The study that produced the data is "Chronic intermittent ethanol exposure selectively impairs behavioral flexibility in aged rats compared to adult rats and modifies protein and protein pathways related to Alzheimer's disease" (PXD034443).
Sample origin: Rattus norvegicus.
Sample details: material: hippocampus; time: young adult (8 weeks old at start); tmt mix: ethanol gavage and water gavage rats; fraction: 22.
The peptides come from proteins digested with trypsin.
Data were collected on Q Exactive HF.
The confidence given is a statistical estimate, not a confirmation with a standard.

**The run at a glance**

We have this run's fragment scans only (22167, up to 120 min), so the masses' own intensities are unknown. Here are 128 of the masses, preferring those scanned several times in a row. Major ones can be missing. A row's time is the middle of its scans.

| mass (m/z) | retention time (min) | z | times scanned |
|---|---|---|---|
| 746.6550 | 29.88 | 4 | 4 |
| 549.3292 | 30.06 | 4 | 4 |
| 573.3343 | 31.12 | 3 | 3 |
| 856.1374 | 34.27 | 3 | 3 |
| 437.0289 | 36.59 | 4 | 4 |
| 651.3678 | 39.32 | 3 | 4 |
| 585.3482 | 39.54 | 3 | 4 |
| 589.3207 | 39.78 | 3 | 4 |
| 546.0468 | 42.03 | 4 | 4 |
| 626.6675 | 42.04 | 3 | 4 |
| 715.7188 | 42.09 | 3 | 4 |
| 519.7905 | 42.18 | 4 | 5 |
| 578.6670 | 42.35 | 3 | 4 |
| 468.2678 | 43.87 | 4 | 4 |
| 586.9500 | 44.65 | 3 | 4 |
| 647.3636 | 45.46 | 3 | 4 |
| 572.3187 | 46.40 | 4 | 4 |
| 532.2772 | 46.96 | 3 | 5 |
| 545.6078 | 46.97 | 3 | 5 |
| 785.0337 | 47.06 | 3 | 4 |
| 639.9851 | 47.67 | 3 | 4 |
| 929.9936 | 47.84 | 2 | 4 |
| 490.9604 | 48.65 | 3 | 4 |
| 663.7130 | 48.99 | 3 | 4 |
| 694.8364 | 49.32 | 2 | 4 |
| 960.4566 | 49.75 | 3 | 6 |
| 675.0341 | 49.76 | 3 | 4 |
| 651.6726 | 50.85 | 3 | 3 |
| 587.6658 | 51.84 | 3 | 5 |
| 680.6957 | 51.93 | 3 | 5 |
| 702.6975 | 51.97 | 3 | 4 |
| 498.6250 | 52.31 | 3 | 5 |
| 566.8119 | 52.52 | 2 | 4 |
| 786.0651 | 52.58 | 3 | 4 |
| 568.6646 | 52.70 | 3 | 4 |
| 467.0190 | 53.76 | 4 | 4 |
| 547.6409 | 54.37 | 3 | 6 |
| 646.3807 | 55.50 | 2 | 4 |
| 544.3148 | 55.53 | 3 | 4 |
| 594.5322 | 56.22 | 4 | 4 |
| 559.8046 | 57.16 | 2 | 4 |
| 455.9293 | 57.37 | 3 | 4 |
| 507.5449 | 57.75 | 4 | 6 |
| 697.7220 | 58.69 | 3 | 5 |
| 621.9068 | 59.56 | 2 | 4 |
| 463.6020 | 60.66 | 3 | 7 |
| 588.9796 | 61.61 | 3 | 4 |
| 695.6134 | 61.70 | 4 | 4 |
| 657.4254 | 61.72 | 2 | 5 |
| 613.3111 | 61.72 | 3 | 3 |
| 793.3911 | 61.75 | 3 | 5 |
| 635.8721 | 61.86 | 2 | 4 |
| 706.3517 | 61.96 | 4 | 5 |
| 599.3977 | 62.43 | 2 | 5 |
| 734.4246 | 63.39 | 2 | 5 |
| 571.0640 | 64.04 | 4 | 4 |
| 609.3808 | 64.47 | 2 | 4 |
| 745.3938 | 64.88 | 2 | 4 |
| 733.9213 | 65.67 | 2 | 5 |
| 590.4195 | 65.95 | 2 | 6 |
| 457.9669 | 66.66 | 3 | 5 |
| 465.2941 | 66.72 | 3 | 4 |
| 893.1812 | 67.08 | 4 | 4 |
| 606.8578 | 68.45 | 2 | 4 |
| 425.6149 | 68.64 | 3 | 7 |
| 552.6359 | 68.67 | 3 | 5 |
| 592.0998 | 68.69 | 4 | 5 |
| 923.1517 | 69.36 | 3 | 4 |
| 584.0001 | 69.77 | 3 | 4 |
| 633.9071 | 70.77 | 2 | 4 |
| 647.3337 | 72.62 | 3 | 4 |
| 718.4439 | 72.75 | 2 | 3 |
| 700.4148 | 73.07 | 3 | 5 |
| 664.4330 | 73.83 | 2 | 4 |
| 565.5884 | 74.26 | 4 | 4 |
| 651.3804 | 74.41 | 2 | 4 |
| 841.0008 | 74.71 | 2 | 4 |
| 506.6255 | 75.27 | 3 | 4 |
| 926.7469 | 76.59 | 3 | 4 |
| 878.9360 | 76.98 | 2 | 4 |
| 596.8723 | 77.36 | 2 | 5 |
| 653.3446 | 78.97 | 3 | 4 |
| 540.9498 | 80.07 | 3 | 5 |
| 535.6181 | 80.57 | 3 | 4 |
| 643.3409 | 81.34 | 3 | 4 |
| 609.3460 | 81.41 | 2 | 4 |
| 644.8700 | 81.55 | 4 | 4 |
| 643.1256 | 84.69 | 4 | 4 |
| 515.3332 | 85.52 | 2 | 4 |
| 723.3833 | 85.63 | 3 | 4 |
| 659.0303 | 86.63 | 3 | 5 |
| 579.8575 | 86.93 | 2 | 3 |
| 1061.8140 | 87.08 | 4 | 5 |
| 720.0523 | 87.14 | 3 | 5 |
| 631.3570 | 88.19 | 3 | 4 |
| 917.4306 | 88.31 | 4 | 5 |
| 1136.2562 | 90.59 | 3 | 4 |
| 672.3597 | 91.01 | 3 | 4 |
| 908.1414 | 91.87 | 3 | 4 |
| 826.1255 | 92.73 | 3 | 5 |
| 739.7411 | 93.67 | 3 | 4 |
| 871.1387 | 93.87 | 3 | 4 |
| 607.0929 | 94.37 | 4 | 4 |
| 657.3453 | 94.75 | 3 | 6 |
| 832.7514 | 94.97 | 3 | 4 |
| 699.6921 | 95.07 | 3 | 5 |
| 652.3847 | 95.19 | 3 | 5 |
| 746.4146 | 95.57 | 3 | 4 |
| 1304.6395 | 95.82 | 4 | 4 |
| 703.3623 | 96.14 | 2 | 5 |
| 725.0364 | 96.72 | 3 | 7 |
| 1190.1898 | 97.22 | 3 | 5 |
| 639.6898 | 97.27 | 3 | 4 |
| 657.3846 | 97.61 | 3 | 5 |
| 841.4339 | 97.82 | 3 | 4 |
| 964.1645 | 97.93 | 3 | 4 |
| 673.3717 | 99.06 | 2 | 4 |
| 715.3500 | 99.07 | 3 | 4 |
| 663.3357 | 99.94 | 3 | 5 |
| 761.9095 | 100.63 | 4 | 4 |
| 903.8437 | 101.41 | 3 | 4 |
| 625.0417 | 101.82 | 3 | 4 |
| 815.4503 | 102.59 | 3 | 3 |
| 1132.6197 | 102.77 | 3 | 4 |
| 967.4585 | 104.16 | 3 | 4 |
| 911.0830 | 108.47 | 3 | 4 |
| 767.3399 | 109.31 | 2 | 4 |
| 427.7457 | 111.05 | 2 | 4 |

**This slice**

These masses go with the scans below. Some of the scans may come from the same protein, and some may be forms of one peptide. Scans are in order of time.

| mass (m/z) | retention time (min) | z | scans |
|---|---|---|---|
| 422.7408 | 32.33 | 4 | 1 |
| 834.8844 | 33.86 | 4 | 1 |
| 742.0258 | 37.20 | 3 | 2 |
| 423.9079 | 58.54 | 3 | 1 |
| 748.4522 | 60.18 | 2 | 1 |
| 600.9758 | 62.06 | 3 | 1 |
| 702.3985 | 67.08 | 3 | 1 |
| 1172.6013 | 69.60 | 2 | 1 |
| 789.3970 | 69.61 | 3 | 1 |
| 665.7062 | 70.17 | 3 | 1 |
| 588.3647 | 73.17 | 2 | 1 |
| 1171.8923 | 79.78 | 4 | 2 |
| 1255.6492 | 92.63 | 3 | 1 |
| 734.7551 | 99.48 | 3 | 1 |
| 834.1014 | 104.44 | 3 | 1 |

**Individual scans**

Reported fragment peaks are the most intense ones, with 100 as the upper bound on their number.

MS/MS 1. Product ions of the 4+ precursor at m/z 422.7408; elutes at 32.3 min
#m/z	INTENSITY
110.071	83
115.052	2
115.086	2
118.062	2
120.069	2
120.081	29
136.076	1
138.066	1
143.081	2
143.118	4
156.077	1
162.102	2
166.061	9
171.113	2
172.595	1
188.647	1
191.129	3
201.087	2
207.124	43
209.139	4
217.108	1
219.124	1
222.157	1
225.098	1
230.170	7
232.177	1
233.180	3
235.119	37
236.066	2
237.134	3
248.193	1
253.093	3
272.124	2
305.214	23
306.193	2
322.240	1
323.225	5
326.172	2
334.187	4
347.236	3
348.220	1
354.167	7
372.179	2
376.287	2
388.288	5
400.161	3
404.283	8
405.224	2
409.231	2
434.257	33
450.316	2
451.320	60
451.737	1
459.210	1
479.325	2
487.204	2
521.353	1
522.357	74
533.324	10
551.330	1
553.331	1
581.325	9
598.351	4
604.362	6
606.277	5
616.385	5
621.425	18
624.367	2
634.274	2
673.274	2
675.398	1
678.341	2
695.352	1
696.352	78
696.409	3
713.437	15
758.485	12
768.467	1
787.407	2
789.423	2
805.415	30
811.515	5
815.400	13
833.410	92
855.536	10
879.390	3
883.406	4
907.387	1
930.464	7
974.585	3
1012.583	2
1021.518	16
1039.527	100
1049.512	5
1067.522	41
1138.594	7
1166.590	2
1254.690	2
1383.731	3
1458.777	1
Top hit: [TMTpro]-EFDHPHVAK[TMTpro] 99%
Protein: Tyrosine-protein kinase receptor TYRO3 (Tyro3, P55146)
Annotation:
mz,ion
110.07,H immonium
120.08,F immonium
143.12,int VA-CO
171.11,int VA
207.12,int HP-CO
209.14,int HV-CO
225.10,int DH-CO
235.12,int HP
237.13,int HV
253.09,int DH
305.21,intact tag
334.19,int PHV
372.18,int HPH
400.16,int FDH
405.22,int PHVA
434.26,b1
451.32,y1
487.20,int DHPH
522.36,y2
553.33,a2
581.33,b2
621.43,y3
678.34,b3-H2O
696.35,b3
758.49,y4
805.42,a4
815.40,b4-H2O
833.41,b4
855.54,y5
930.46,b5
1039.53,a6
1049.51,b6-H2O
1067.52,b6
1138.59,a7
1166.59,b7
1254.69,y8

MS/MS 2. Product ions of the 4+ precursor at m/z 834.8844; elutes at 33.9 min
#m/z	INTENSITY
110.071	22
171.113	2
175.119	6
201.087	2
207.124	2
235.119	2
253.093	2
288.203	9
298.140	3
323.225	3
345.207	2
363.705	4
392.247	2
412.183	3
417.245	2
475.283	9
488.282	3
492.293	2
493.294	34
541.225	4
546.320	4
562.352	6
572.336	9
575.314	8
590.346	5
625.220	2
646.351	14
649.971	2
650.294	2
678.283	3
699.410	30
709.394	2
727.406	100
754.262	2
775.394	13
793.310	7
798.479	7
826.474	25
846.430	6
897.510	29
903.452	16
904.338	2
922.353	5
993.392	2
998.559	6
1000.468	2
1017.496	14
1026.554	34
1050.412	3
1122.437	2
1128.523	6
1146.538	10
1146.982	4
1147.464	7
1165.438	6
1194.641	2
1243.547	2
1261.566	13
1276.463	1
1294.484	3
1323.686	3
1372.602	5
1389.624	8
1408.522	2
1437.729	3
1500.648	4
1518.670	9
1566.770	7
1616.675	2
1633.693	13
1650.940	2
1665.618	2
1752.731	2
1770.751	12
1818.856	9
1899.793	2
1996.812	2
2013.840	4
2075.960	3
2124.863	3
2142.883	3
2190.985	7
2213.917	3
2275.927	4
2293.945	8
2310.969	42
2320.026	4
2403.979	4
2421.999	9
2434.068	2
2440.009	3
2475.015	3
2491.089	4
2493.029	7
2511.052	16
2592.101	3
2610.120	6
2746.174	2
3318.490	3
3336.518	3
Top hit: [TMTpro]-STPHVAEPAENEHDEQDENGAEASAELR 99%
Protein: Moesin (Msn, O35763)
Annotation:
mz,ion
110.07,H immonium
171.11,int VA
175.12,y1
201.09,int AE
207.12,int PH-CO
235.12,int PH
253.09,int HD
288.20,y2
298.14,int AEP
392.25,b1
412.18,int PAEN
417.25,y3
475.28,b2-H2O
488.28,y4
493.29,b2
541.23,int PAENE
562.35,a3
572.34,b3-H2O
575.31,y5
590.35,b3
646.35,y6
649.97,b15+++
678.28,int PAENEH
699.41,a4
709.39,b4-H2O
727.41,b4
775.39,y7
798.48,a5
826.47,b5
846.43,y8
897.51,b6
903.45,y9
998.56,a7
1000.47,y10-NH3
1017.50,y10
1026.55,b7
1128.52,y11-H2O
1146.54,y11
1146.98,y21-H2O++
1194.64,b9
1243.55,y12-H2O
1261.57,y12
1323.69,b10
1372.60,y13-NH3
1389.62,y13
1437.73,b11
1500.65,y14-H2O
1518.67,y14
1566.77,b12
1616.68,y15-NH3
1633.69,y15
1752.73,y16-H2O
1770.75,y16
1818.86,b14
1899.79,y17
1996.81,y18-NH3
2013.84,y18
2075.96,b16
2124.86,y19-H2O
2142.88,y19
2190.99,b17
2213.92,y20
2293.95,y21-NH3
2310.97,y21
2320.03,b18
2422.00,y22-H2O
2434.07,b19
2440.01,y22
2491.09,b20
2493.03,y23-H2O
2511.05,y23
2592.10,y24-H2O
2610.12,y24
3336.52,precursor

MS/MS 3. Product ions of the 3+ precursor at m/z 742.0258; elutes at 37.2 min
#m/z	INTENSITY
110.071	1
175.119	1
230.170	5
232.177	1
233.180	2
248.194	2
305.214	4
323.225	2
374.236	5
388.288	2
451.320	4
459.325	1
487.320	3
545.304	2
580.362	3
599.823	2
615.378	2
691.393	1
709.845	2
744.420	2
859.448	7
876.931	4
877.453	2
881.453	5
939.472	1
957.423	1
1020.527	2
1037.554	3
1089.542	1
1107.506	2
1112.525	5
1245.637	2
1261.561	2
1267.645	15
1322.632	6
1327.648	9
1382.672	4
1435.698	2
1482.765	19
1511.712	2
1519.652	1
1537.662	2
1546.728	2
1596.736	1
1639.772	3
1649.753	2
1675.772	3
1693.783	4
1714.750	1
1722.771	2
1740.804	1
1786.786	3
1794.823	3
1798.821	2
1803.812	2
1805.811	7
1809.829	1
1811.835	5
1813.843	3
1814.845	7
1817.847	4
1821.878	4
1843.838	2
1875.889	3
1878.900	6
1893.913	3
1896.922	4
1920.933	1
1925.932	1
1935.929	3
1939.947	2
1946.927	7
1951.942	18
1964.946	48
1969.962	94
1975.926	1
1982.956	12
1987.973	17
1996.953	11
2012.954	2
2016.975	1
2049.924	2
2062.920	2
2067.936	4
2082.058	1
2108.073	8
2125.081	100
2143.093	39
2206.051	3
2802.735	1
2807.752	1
Top hit: [TMTpro]-S[Phospho]IQEDTERGDEEK[TMTpro] 90%
Protein: EH domain binding protein 1 (Ehbp1, F1LVX2)
Annotation:
mz,ion
305.21,intact tag
451.32,y1
487.32,b2-H3PO4
580.36,y2
615.38,b3-H3PO4
691.39,y3-H2O
744.42,b4-H3PO4
859.45,b5-H3PO4
876.93,y12++
881.45,y5
957.42,b5
1020.53,y6-NH3
1037.55,y6
1089.54,b7-H3PO4
1245.64,b8-H3PO4
1267.65,y8
1382.67,y9
1511.71,y10
1546.73,b11-H3PO4
1639.77,y11
1675.77,b12-H3PO4

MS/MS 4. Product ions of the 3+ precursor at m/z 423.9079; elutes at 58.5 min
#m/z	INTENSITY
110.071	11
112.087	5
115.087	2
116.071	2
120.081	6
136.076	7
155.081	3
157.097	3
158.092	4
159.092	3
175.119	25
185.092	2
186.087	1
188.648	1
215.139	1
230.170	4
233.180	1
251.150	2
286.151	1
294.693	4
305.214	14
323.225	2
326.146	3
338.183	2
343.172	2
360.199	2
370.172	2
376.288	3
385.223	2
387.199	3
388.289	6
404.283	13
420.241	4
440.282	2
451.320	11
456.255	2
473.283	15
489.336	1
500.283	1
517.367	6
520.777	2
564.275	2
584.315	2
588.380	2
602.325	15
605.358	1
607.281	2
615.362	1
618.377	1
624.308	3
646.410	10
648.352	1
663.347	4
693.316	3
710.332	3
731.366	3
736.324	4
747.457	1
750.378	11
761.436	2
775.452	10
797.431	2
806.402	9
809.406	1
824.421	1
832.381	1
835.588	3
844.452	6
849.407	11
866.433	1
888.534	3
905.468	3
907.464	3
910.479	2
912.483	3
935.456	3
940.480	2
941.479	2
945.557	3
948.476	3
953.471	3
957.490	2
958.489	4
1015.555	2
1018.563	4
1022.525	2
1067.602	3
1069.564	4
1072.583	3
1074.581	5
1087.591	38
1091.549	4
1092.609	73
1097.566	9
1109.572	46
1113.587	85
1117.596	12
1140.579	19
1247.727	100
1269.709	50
Top hit: [TMTpro]-VLEELGQR plus a sodium ion in place of a proton (+21.982 Da), site not determined 40% / anything else 60%
Protein: Heat shock protein 105 kDa (Hsph1, Q66HA8), if the peptide is right
Annotation:
mz,ion
112.09,R-NH3 immonium
158.09,y1-NH3
175.12,y1
286.15,y2-NH3
305.21,intact tag
343.17,y3-NH3
360.20,y3
376.29,a1
404.28,b1
456.26,y4-NH3
473.28,y4
517.37,b2
607.28,y5-NH3
624.31,y5
646.41,b3
736.32,y6-NH3
797.43,b4
849.41,y7-NH3
866.43,y7
1269.71,precursor

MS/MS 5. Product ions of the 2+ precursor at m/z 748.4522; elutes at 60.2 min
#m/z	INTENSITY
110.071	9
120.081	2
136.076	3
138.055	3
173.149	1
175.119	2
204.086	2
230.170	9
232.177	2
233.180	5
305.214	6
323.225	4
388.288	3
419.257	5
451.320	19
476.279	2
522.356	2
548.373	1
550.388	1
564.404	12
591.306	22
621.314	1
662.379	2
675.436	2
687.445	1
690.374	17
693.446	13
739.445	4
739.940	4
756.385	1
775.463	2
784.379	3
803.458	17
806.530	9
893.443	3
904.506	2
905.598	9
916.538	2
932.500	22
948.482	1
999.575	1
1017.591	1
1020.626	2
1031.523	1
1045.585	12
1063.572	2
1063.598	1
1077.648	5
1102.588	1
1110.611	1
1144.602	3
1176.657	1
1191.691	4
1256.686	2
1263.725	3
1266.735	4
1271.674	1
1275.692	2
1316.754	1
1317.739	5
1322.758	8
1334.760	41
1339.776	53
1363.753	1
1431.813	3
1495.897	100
Top hit: [TMTpro]-NGDVIELK[TMTpro] 99%
Protein: Tyrosine-protein phosphatase non-receptor type 11 (Ptpn11, P41499)
Annotation:
mz,ion
305.21,intact tag
419.26,b1
451.32,y1
476.28,b2
564.40,y2
591.31,b3
662.38,a4
675.44,y3-H2O
690.37,b4
693.45,y3
739.45,precursor-H2O++
739.94,precursor-NH3++
775.46,a5
803.46,b5
806.53,y4
904.51,a6
905.60,y5
932.50,b6
1017.59,a7
1020.63,y6
1045.59,b7
1077.65,y7
1495.90,precursor

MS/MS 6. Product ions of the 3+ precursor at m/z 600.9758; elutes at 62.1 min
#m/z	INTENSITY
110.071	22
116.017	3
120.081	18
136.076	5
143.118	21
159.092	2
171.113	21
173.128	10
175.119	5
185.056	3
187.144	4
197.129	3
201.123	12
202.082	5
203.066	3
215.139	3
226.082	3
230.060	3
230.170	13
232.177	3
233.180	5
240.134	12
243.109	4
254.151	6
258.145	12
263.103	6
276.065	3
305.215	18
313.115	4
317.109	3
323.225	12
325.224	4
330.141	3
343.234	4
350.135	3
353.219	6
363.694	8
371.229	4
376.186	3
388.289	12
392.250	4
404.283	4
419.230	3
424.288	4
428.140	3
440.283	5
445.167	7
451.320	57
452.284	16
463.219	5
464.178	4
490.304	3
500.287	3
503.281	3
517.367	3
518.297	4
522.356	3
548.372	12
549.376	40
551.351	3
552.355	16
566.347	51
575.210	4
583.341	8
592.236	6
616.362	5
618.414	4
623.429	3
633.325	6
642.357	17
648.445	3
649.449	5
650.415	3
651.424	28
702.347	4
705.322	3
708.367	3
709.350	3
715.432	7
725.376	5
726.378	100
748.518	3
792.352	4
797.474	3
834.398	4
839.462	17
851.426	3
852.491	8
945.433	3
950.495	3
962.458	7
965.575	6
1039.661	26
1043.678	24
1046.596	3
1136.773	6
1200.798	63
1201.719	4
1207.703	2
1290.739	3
Top hit: VASLFDSNQIC[Carbamidomethyl]DK[TMTpro] 99%
Protein: RCG25289 (Epm2aip1, A6I3J2)
Annotation:
mz,ion
120.08,F immonium
143.12,a2
171.11,b2
240.13,b3-H2O
258.15,b3
305.22,intact tag
317.11,int DSN
330.14,int SNQ
343.23,a4
350.14,int FDS
353.22,b4-H2O
363.69,y3++
371.23,b4
376.19,int LFD
419.23,int ASLF
445.17,int DSNQ
451.32,y1
463.22,int SLFD
464.18,int FDSN
490.30,a5
500.29,b5-H2O
518.30,b5
566.35,y2
633.33,b6
702.35,b7-H2O
708.37,y3-H2O
709.35,y3-NH3
726.38,y3
834.40,b8
839.46,y4
851.43,y12++
945.43,b9-NH3
950.50,y5-NH3
962.46,b9

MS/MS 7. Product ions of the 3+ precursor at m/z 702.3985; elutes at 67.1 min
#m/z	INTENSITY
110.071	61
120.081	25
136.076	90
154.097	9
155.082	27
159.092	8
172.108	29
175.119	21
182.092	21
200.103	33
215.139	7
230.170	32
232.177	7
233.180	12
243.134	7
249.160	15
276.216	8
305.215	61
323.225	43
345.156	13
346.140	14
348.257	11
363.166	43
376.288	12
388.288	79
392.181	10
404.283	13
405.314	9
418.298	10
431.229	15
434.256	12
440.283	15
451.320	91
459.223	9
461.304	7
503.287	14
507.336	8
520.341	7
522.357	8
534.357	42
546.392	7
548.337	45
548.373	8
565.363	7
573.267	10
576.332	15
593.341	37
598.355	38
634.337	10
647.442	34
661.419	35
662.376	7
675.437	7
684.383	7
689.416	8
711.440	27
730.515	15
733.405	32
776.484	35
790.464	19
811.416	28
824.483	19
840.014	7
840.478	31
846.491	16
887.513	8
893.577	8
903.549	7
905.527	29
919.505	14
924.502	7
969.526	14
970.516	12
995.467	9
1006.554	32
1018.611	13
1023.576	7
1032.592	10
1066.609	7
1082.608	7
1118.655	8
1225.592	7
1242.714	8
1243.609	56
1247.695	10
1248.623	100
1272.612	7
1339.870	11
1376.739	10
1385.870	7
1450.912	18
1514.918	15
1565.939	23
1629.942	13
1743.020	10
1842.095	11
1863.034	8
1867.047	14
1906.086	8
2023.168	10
Top hit: QAYIDK[TMTpro]LEELM[Oxidation]K[TMTpro] 99%
Protein: Heat shock protein 105 kDa (Hsph1, Q66HA8)
Annotation:
mz,ion
136.08,Y immonium
172.11,a2
182.09,b2-H2O
200.10,b2
305.22,intact tag
345.16,b3-H2O
346.14,b3-NH3
363.17,b3
392.18,int YID
451.32,y1
459.22,b4-NH3
503.29,b6-H2O++
534.36,y2-CH4SO
573.27,b5-H2O
598.36,y2
647.44,y3-CH4SO
661.42,int IDK[TMTpro]
675.44,int K[TMTpro]LE
711.44,y3
776.48,y4-CH4SO
790.46,int DK[TMTpro]LE
824.48,int YIDK[TMTpro]
840.48,y4
905.53,y5-CH4SO
969.53,y5
1006.55,b6-NH3
1018.61,y6-CH4SO
1023.58,b6
1082.61,y6
1118.66,b7-H2O
1247.70,b8-H2O
1376.74,b9-H2O
1450.91,y7-CH4SO
1514.92,y7
1565.94,y8-CH4SO
1629.94,y8
1743.02,y9
1842.10,y10-CH4SO
1906.09,y10

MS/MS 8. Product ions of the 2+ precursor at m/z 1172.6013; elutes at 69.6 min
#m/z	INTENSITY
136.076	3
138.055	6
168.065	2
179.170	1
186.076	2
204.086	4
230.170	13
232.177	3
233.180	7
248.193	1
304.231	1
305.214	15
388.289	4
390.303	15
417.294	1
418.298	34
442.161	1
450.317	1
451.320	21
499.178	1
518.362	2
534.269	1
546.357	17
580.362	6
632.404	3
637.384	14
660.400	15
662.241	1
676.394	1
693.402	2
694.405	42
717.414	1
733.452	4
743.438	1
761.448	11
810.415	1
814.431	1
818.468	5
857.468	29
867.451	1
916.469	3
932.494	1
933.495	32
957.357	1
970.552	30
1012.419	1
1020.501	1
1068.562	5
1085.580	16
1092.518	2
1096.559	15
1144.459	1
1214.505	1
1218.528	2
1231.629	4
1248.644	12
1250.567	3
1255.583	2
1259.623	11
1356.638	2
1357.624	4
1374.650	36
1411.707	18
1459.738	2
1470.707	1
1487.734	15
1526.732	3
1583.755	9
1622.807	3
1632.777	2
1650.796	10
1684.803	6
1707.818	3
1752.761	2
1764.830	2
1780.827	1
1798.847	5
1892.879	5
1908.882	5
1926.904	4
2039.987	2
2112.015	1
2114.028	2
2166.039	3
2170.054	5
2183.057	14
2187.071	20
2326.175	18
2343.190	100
Top hit: [TMTpro]-IQNTGDYYDLYGGEK[TMTpro] 99%
Protein: Tyrosine-protein phosphatase non-receptor type 11 (Ptpn11, P41499)
Annotation:
mz,ion
136.08,Y immonium
305.21,intact tag
390.30,a1
418.30,b1
442.16,int DYY
451.32,y1
518.36,a2
546.36,b2
580.36,y2
632.40,a3
637.38,y3
660.40,b3
676.39,y4-H2O
694.41,y4
733.45,a4
743.44,b4-H2O
761.45,b4
818.47,b5
857.47,y5
916.47,b6-NH3
933.50,b6
970.55,y6
1068.56,y7-NH3
1085.58,y7
1096.56,b7
1231.63,a8
1248.64,y8
1259.62,b8
1356.64,b9-H2O
1357.62,b9-NH3
1374.65,b9
1411.71,y9
1459.74,a10
1470.71,b10-NH3
1487.73,b10
1526.73,y10
1583.76,y11
1622.81,a11
1632.78,b11-H2O
1650.80,b11
1684.80,y12
1707.82,b12
1764.83,b13
1780.83,y13-H2O
1798.85,y13
1908.88,y14-H2O
1926.90,y14

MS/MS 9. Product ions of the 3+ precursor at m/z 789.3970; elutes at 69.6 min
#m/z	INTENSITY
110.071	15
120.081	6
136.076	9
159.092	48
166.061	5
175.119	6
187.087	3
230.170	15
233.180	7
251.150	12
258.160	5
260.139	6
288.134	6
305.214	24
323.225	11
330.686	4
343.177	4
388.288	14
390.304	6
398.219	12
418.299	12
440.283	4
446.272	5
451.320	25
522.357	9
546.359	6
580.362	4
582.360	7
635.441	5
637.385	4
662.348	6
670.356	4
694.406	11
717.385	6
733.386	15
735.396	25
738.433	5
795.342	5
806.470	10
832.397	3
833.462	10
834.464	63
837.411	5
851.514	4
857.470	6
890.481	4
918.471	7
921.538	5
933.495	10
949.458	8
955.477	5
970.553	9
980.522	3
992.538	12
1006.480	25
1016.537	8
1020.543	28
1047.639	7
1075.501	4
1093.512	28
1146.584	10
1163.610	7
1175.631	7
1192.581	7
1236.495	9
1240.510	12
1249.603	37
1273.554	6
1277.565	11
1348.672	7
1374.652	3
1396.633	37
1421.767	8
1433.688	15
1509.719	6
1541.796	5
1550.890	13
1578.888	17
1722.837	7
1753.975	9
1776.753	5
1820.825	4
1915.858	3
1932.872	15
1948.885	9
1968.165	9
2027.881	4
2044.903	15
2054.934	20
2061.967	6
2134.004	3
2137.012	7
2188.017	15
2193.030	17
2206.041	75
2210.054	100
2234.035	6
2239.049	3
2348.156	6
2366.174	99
Top hit: [TMTpro]-IQNTGDYYDLYGGEK[TMTpro], carrying a sodium ion in place of a proton (+21.982 Da) at an undetermined site 40% / anything else 60%
Protein: Tyrosine-protein phosphatase non-receptor type 11 (Ptpn11, P41499), if the peptide is right
Annotation:
mz,ion
136.08,Y immonium
305.21,intact tag
390.30,a1
418.30,b1
451.32,y1
546.36,b2
580.36,y2
637.39,y3
694.41,y4
857.47,y5
933.50,b6
970.55,y6
1396.63,b9
1433.69,y9
1509.72,b10
1820.83,y13
1915.86,b14
1948.89,y14
2366.17,precursor

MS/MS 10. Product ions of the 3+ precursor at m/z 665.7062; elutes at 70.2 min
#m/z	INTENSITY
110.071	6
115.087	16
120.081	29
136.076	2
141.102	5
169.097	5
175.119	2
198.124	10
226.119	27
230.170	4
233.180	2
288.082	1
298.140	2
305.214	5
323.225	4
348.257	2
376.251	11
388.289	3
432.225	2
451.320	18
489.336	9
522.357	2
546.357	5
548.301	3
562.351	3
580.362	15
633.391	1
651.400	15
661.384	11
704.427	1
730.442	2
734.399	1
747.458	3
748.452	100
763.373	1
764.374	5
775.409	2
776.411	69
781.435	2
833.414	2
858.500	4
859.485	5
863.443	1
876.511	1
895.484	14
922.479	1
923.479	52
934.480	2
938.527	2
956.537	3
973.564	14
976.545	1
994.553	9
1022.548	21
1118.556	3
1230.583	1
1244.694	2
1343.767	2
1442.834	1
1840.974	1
Top hit: [TMTpro]-ALGDDFVPQPAEK[TMTpro] 99%
Protein: Valine--tRNA ligase, mitochondrial (Vars2, Q6MG21)
Annotation:
mz,ion
120.08,F immonium
141.10,int PA-CO
169.10,int PA
198.12,int PQ-CO
226.12,int PQ
288.08,int GDD
298.14,int PAE
305.21,intact tag
348.26,a1
376.25,b1
451.32,y1
489.34,b2
546.36,b3
562.35,y2-H2O
580.36,y2
633.39,y3-H2O
651.40,y3
661.38,b4
730.44,y4-H2O
748.45,y4
776.41,b5
858.50,y5-H2O
859.49,y5-NH3
876.51,y5
895.48,a6
923.48,b6
956.54,y6-NH3
973.56,y6
994.55,a7
1022.55,b7

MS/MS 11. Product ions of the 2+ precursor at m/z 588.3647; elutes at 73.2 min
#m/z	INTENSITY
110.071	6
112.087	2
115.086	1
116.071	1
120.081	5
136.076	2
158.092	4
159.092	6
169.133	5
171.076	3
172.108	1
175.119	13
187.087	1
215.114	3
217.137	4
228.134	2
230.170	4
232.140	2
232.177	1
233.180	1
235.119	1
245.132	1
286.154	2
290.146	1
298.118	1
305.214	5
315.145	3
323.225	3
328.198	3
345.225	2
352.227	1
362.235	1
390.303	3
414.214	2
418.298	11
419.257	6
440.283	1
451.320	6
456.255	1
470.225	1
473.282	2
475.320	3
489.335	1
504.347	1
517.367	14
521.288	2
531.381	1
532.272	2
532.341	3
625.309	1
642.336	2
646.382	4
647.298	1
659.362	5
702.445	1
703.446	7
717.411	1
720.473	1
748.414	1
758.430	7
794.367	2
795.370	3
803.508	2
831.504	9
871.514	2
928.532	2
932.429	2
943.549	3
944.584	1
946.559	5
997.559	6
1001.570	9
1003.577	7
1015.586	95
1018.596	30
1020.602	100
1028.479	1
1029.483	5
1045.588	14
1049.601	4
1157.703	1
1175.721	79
Top hit: [TMTpro]-LVWQLGR 99%
Protein: Heat shock protein 105 kDa (Hsph1, Q66HA8)
Annotation:
mz,ion
112.09,R-NH3 immonium
158.09,y1-NH3
159.09,W immonium
175.12,y1
215.11,y2-NH3
232.14,y2
305.21,intact tag
328.20,y3-NH3
345.23,y3
390.30,a1
418.30,b1
456.26,y4-NH3
473.28,y4
517.37,b2
642.34,y5-NH3
659.36,y5
703.45,b3
758.43,y6
803.51,a4
831.50,b4
944.58,b5
1175.72,precursor

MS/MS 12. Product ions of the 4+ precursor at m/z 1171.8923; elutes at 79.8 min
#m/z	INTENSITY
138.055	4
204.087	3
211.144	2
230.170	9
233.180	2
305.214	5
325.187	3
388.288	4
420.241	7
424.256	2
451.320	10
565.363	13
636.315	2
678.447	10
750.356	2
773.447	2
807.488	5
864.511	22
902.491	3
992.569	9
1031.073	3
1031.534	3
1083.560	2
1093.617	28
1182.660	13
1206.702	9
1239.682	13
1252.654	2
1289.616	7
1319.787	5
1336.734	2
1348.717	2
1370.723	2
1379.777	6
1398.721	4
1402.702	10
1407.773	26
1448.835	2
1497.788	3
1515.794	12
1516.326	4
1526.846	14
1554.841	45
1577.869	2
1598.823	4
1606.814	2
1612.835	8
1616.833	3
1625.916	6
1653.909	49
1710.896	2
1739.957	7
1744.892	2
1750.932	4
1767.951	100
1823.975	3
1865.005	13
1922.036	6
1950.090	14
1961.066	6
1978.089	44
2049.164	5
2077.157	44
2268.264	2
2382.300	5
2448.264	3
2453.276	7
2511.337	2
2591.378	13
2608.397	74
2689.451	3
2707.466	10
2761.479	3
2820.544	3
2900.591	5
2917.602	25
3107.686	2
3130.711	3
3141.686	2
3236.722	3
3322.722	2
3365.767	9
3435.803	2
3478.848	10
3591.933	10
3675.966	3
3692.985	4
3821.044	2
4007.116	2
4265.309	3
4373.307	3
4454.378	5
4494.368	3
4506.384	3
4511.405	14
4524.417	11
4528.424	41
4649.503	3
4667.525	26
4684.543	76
Top hit: [TMTpro]-DSENK[TMTpro]GPAFVNPLVPENK[TMTpro]EEEELITQGELNK[TMTpro] 99%
Protein: Acyl-CoA thioesterase 9 (Acot9, F7ETS0)
Annotation:
mz,ion
211.14,int PL
305.21,intact tag
325.19,int NPL
420.24,b1
424.26,int VNPL
451.32,y1
565.36,y2
636.32,b3
678.45,y3
750.36,b4
773.45,int PENK[TMTpro]
807.49,y4
864.51,y5
902.49,int PENK[TMTpro]E
992.57,y6
1031.53,int PENK[TMTpro]EE
1093.62,y7
1182.66,b5
1206.70,y8
1239.68,b6
1319.79,y9
1336.73,b7
1379.78,a8
1407.77,b8
1448.84,y10
1516.33,y21++
1526.85,a9
1554.84,b9
1577.87,y11
1625.92,a10
1653.91,b10
1739.96,a11
1750.93,b11-NH3
1767.95,b11
1865.01,b12
1950.09,a13
1961.07,b13-NH3
1978.09,b13
2049.16,a14
2077.16,b14
2268.26,y14
2382.30,y15
2511.34,y16
2591.38,y17-NH3
2608.40,y17
2689.45,y18-H2O
2707.47,y18
2820.54,y19
2900.59,y20-NH3
2917.60,y20
3107.69,b20
3130.71,y22
3236.72,b21
3365.77,b22
3478.85,b23
3591.93,b24
3675.97,b25-NH3
3692.99,b25
3821.04,b26
4007.12,b28
4265.31,y30
4684.54,precursor

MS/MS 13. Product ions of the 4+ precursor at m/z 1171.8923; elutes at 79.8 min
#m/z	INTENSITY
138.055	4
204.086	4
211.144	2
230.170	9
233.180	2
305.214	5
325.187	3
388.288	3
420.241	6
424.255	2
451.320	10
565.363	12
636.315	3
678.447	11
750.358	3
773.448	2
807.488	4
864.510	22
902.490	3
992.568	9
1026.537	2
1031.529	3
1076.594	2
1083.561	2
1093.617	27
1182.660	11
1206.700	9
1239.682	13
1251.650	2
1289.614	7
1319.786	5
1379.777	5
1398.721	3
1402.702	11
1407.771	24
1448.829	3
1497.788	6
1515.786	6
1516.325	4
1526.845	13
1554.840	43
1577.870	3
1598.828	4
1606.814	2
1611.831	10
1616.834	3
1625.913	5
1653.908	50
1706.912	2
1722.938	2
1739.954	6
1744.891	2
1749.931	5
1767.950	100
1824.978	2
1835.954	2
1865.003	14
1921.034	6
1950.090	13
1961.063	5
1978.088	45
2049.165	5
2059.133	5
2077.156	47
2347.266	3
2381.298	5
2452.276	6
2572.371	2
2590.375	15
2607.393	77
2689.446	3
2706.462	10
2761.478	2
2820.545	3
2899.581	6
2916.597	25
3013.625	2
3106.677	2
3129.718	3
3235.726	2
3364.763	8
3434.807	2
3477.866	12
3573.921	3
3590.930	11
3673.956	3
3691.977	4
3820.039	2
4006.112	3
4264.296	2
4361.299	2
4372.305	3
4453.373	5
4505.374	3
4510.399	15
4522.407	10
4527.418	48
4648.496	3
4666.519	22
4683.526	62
The same precursor as scan 12 and at about the same time. Recurring here: scan 12's y6, y7, y8, y9, y10, y11, y19 and y21++.
Top hit: [TMTpro]-DSENK[TMTpro]GPAFVNPLVPENK[TMTpro]EEEELITQGELNK[TMTpro] 99%
Protein: Acyl-CoA thioesterase 9 (Acot9, F7ETS0)
Annotation:
mz,ion
211.14,int PL
305.21,intact tag
325.19,int NPL
420.24,b1
424.26,int VNPL
451.32,y1
565.36,y2
636.32,b3
678.45,y3
750.36,b4
773.45,int PENK[TMTpro]
807.49,y4
864.51,y5
902.49,int PENK[TMTpro]E
992.57,y6
1031.53,int PENK[TMTpro]EE
1076.59,y7-NH3
1093.62,y7
1182.66,b5
1206.70,y8
1239.68,b6
1319.79,y9
1379.78,a8
1407.77,b8
1448.83,y10
1516.33,y21++
1526.85,a9
1554.84,b9
1577.87,y11
1625.91,a10
1653.91,b10
1706.91,y12
1739.95,a11
1749.93,b11-H2O
1767.95,b11
1835.95,y13
1865.00,b12
1950.09,a13
1961.06,b13-NH3
1978.09,b13
2049.17,a14
2059.13,b14-H2O
2077.16,b14
2590.38,y17-H2O
2689.45,y18-H2O
2820.55,y19
2899.58,y20-H2O
3013.63,y21-H2O
3573.92,b24-H2O

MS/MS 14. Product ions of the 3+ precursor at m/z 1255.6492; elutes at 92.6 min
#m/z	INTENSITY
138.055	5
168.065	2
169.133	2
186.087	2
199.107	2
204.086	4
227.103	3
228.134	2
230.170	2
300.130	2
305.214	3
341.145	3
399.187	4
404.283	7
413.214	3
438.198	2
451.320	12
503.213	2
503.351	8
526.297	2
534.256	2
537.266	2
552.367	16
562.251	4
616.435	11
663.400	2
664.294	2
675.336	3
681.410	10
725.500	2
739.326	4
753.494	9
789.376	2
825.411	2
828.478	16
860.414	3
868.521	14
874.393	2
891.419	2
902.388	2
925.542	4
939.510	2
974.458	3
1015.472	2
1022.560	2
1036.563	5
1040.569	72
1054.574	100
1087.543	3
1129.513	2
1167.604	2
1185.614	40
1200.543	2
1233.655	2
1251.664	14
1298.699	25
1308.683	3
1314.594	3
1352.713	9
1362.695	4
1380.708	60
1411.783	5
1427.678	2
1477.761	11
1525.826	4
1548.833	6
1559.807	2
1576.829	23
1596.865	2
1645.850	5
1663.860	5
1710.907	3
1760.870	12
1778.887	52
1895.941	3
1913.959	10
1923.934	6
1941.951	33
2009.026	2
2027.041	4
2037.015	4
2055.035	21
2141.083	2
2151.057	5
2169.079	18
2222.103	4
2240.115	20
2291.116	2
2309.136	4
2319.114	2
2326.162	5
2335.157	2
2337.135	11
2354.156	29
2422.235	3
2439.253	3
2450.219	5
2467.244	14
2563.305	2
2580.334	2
Top hit: [TMTpro]-VVLHDGDPNEPVSDYINANIIMPEFETK[TMTpro] 99%
Protein: Tyrosine-protein phosphatase non-receptor type 11 (Ptpn11, P41499)
Annotation:
mz,ion
186.09,int NA
199.11,int EP-CO
227.10,int EP
228.13,int IN
300.13,int NAN
305.21,intact tag
341.15,int PNE
399.19,int PVSD
404.28,b1
413.21,int INAN
438.20,int PNEP
451.32,y1
503.21,int PEFE
503.35,b2
537.27,int PNEPV
552.37,y2
562.25,int PVSDY
616.44,b3
663.40,y3-H2O
675.34,int PVSDYI
681.41,y3
725.50,a4
753.49,b4
828.48,y4
868.52,b5
925.54,b6
939.51,y5-H2O
1022.56,b7-H2O
1036.56,y6-H2O
1040.57,b7
1054.57,y6
1167.60,y7-H2O
1185.61,y7
1233.66,b9-H2O
1251.66,b9
1298.70,y8
1352.71,a10
1362.70,b10-H2O
1380.71,b10
1411.78,y9
1477.76,b11
1525.83,y10
1548.83,a12
1559.81,b12-NH3
1576.83,b12
1596.87,y11
1645.85,b13-H2O
1663.86,b13
1710.91,y12
1760.87,b14-H2O
1778.89,b14
1913.96,a15
1923.93,b15-H2O
1941.95,b15
2027.04,a16
2037.02,b16-H2O
2055.04,b16
2141.08,a17
2151.06,b17-H2O
2169.08,b17
2222.10,b18-H2O
2240.12,b18
2326.16,a19
2337.14,b19-NH3
2354.16,b19
2439.25,a20
2450.22,b20-NH3
2467.24,b20
2563.31,b21-NH3
2580.33,b21

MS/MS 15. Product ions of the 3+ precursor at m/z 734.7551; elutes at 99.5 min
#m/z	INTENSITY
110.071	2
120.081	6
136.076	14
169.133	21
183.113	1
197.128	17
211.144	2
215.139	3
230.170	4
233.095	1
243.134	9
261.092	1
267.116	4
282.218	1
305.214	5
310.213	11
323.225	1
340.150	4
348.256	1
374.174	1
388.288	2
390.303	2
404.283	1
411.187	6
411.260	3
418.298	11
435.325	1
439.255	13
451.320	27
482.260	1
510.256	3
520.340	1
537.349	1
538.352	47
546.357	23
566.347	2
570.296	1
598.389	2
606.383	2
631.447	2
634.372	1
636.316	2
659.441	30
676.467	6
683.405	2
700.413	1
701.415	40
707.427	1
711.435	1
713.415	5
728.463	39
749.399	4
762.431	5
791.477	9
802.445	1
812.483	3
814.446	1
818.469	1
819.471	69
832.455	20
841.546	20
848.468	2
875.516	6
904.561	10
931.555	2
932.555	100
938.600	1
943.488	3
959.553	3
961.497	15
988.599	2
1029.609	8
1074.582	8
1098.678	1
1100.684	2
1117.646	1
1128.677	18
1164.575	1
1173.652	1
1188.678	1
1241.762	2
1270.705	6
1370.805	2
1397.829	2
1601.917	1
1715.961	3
Top hit: [TMTpro]-LQLC[Carbamidomethyl]LPVLEMYSK[TMTpro] 99%
Protein: Exocyst complex component 6 (Exoc6, O54923)
Annotation:
mz,ion
136.08,Y immonium
169.13,int PV-CO
197.13,int PV
211.14,int LP
215.14,int LE-CO
233.10,int EM-CO
243.13,int LE
261.09,int EM
305.21,intact tag
310.21,int LPV
374.17,int LEM
390.30,a1
418.30,b1
439.26,int PVLE
451.32,y1
520.34,y2-H2O
538.35,y2
546.36,b2
570.30,int PVLEM
631.45,a3
659.44,b3
683.41,y3-H2O
701.42,y3
791.48,a4
802.45,b4-NH3
814.45,y4-H2O
819.47,b4
832.46,y4
904.56,a5
932.56,b5
943.49,y5-H2O
961.50,y5
1029.61,b6
1074.58,y6
1100.68,a7
1128.68,b7
1173.65,y7
1241.76,b8
1270.71,y8
1370.81,b9

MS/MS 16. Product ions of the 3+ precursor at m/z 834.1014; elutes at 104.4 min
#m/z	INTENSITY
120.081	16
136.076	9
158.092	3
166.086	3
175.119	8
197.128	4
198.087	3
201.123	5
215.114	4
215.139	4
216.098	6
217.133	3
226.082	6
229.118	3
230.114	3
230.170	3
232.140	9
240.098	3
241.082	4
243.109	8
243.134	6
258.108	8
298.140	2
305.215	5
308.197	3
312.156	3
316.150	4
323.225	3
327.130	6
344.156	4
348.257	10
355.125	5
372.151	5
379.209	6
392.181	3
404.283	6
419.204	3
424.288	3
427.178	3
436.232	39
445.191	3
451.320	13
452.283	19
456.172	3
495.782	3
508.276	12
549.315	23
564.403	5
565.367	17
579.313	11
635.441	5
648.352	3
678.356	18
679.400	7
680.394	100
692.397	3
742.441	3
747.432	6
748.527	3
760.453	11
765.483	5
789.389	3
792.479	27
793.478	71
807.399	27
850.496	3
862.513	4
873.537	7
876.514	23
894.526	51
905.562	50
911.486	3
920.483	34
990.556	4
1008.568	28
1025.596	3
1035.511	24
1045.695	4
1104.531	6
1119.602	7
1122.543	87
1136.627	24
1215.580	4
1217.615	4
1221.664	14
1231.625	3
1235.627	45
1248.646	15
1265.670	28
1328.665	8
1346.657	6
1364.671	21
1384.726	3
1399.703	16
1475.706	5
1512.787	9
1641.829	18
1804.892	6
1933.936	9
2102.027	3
Top hit: [TMTpro]-FIDITNQEISDLEEIGFGR 99%
Protein: Crystallin beta-gamma domain containing 3 (Crybg3, M0RDY6)
Annotation:
mz,ion
120.08,F immonium
158.09,y1-NH3
175.12,y1
197.13,int IT-H2O
198.09,int TN-H2O
201.12,int IS
215.11,y2-NH3
215.14,int IT
216.10,int TN
229.12,int ID
230.11,int QE-CO
232.14,y2
240.10,int QE-H2O
243.11,int NQ
243.13,int EI
258.11,int QE
298.14,int ISD-H2O
305.22,intact tag
316.15,int ISD
344.16,int TNQ
372.15,int NQE
379.21,y3
419.20,y4-NH3
424.29,a1
436.23,y4
445.19,int EISD
452.28,b1
549.32,y5
565.37,b2
678.36,y6
680.39,b3
765.48,a4
789.39,y7-H2O
793.48,b4
807.40,y7
876.51,b5-H2O
894.53,b5
920.48,y8
990.56,b6-H2O
1008.57,b6
1035.51,y9
1104.53,y10-H2O
1119.60,b7-NH3
1122.54,y10
1136.63,b7
1217.62,y11-H2O
1235.63,y11
1248.65,b8-NH3
1265.67,b8
1346.66,y12-H2O
1364.67,y12
1475.71,y13-NH3

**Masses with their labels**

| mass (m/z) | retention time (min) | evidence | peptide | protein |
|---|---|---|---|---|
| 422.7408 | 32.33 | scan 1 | [TMTpro]-EFDHPHVAK[TMTpro] | Tyro3 |
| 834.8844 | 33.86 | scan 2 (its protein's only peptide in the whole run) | [TMTpro]-STPHVAEPAENEHDEQDENGAEASAELR | Msn (rests on one peptide) |
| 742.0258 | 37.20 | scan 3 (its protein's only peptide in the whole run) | [TMTpro]-S[Phospho]IQEDTERGDEEK[TMTpro] | Ehbp1 (rests on one peptide) |
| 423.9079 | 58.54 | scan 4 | [TMTpro]-VLEELGQR + a sodium ion in place of a proton (+21.982 Da) (site open) (only a guess) | Hsph1, if the peptide is right |
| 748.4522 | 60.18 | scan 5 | [TMTpro]-NGDVIELK[TMTpro] | Ptpn11 |
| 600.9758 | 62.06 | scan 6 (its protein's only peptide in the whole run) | VASLFDSNQIC[Carbamidomethyl]DK[TMTpro] | Epm2aip1 (rests on one peptide) |
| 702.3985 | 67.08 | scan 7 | QAYIDK[TMTpro]LEELM[Oxidation]K[TMTpro] | Hsph1 |
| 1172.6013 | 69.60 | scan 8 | [TMTpro]-IQNTGDYYDLYGGEK[TMTpro] | Ptpn11 |
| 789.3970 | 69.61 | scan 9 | [TMTpro]-IQNTGDYYDLYGGEK[TMTpro] plus a sodium ion in place of a proton (+21.982 Da), site not determined (only a guess) | Ptpn11, if the peptide is right |
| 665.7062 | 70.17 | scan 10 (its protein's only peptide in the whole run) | [TMTpro]-ALGDDFVPQPAEK[TMTpro] | Vars2 (rests on one peptide) |
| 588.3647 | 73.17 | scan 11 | [TMTpro]-LVWQLGR | Hsph1 |
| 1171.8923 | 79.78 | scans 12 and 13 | [TMTpro]-DSENK[TMTpro]GPAFVNPLVPENK[TMTpro]EEEELITQGELNK[TMTpro] | Acot9 |
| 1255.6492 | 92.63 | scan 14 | [TMTpro]-VVLHDGDPNEPVSDYINANIIMPEFETK[TMTpro] | Ptpn11 |
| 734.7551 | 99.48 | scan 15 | [TMTpro]-LQLC[Carbamidomethyl]LPVLEMYSK[TMTpro] | Exoc6 |
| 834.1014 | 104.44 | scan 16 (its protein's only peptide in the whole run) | [TMTpro]-FIDITNQEISDLEEIGFGR | Crybg3 (rests on one peptide) |

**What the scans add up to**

- Scans 5, 8 and 14: 3 peptides of Tyrosine-protein phosphatase non-receptor type 11 (Ptpn11, P41499). These scans cover residues 56-70, 92-99 and 290-317 of its 593 residues. Scan 9 may belong here too.
- Scans 7 and 11: 2 peptides of Heat shock protein 105 kDa (Hsph1, Q66HA8). These scans cover residues 603-609 and 687-698 of its 858 residues. Scan 4 may belong here too.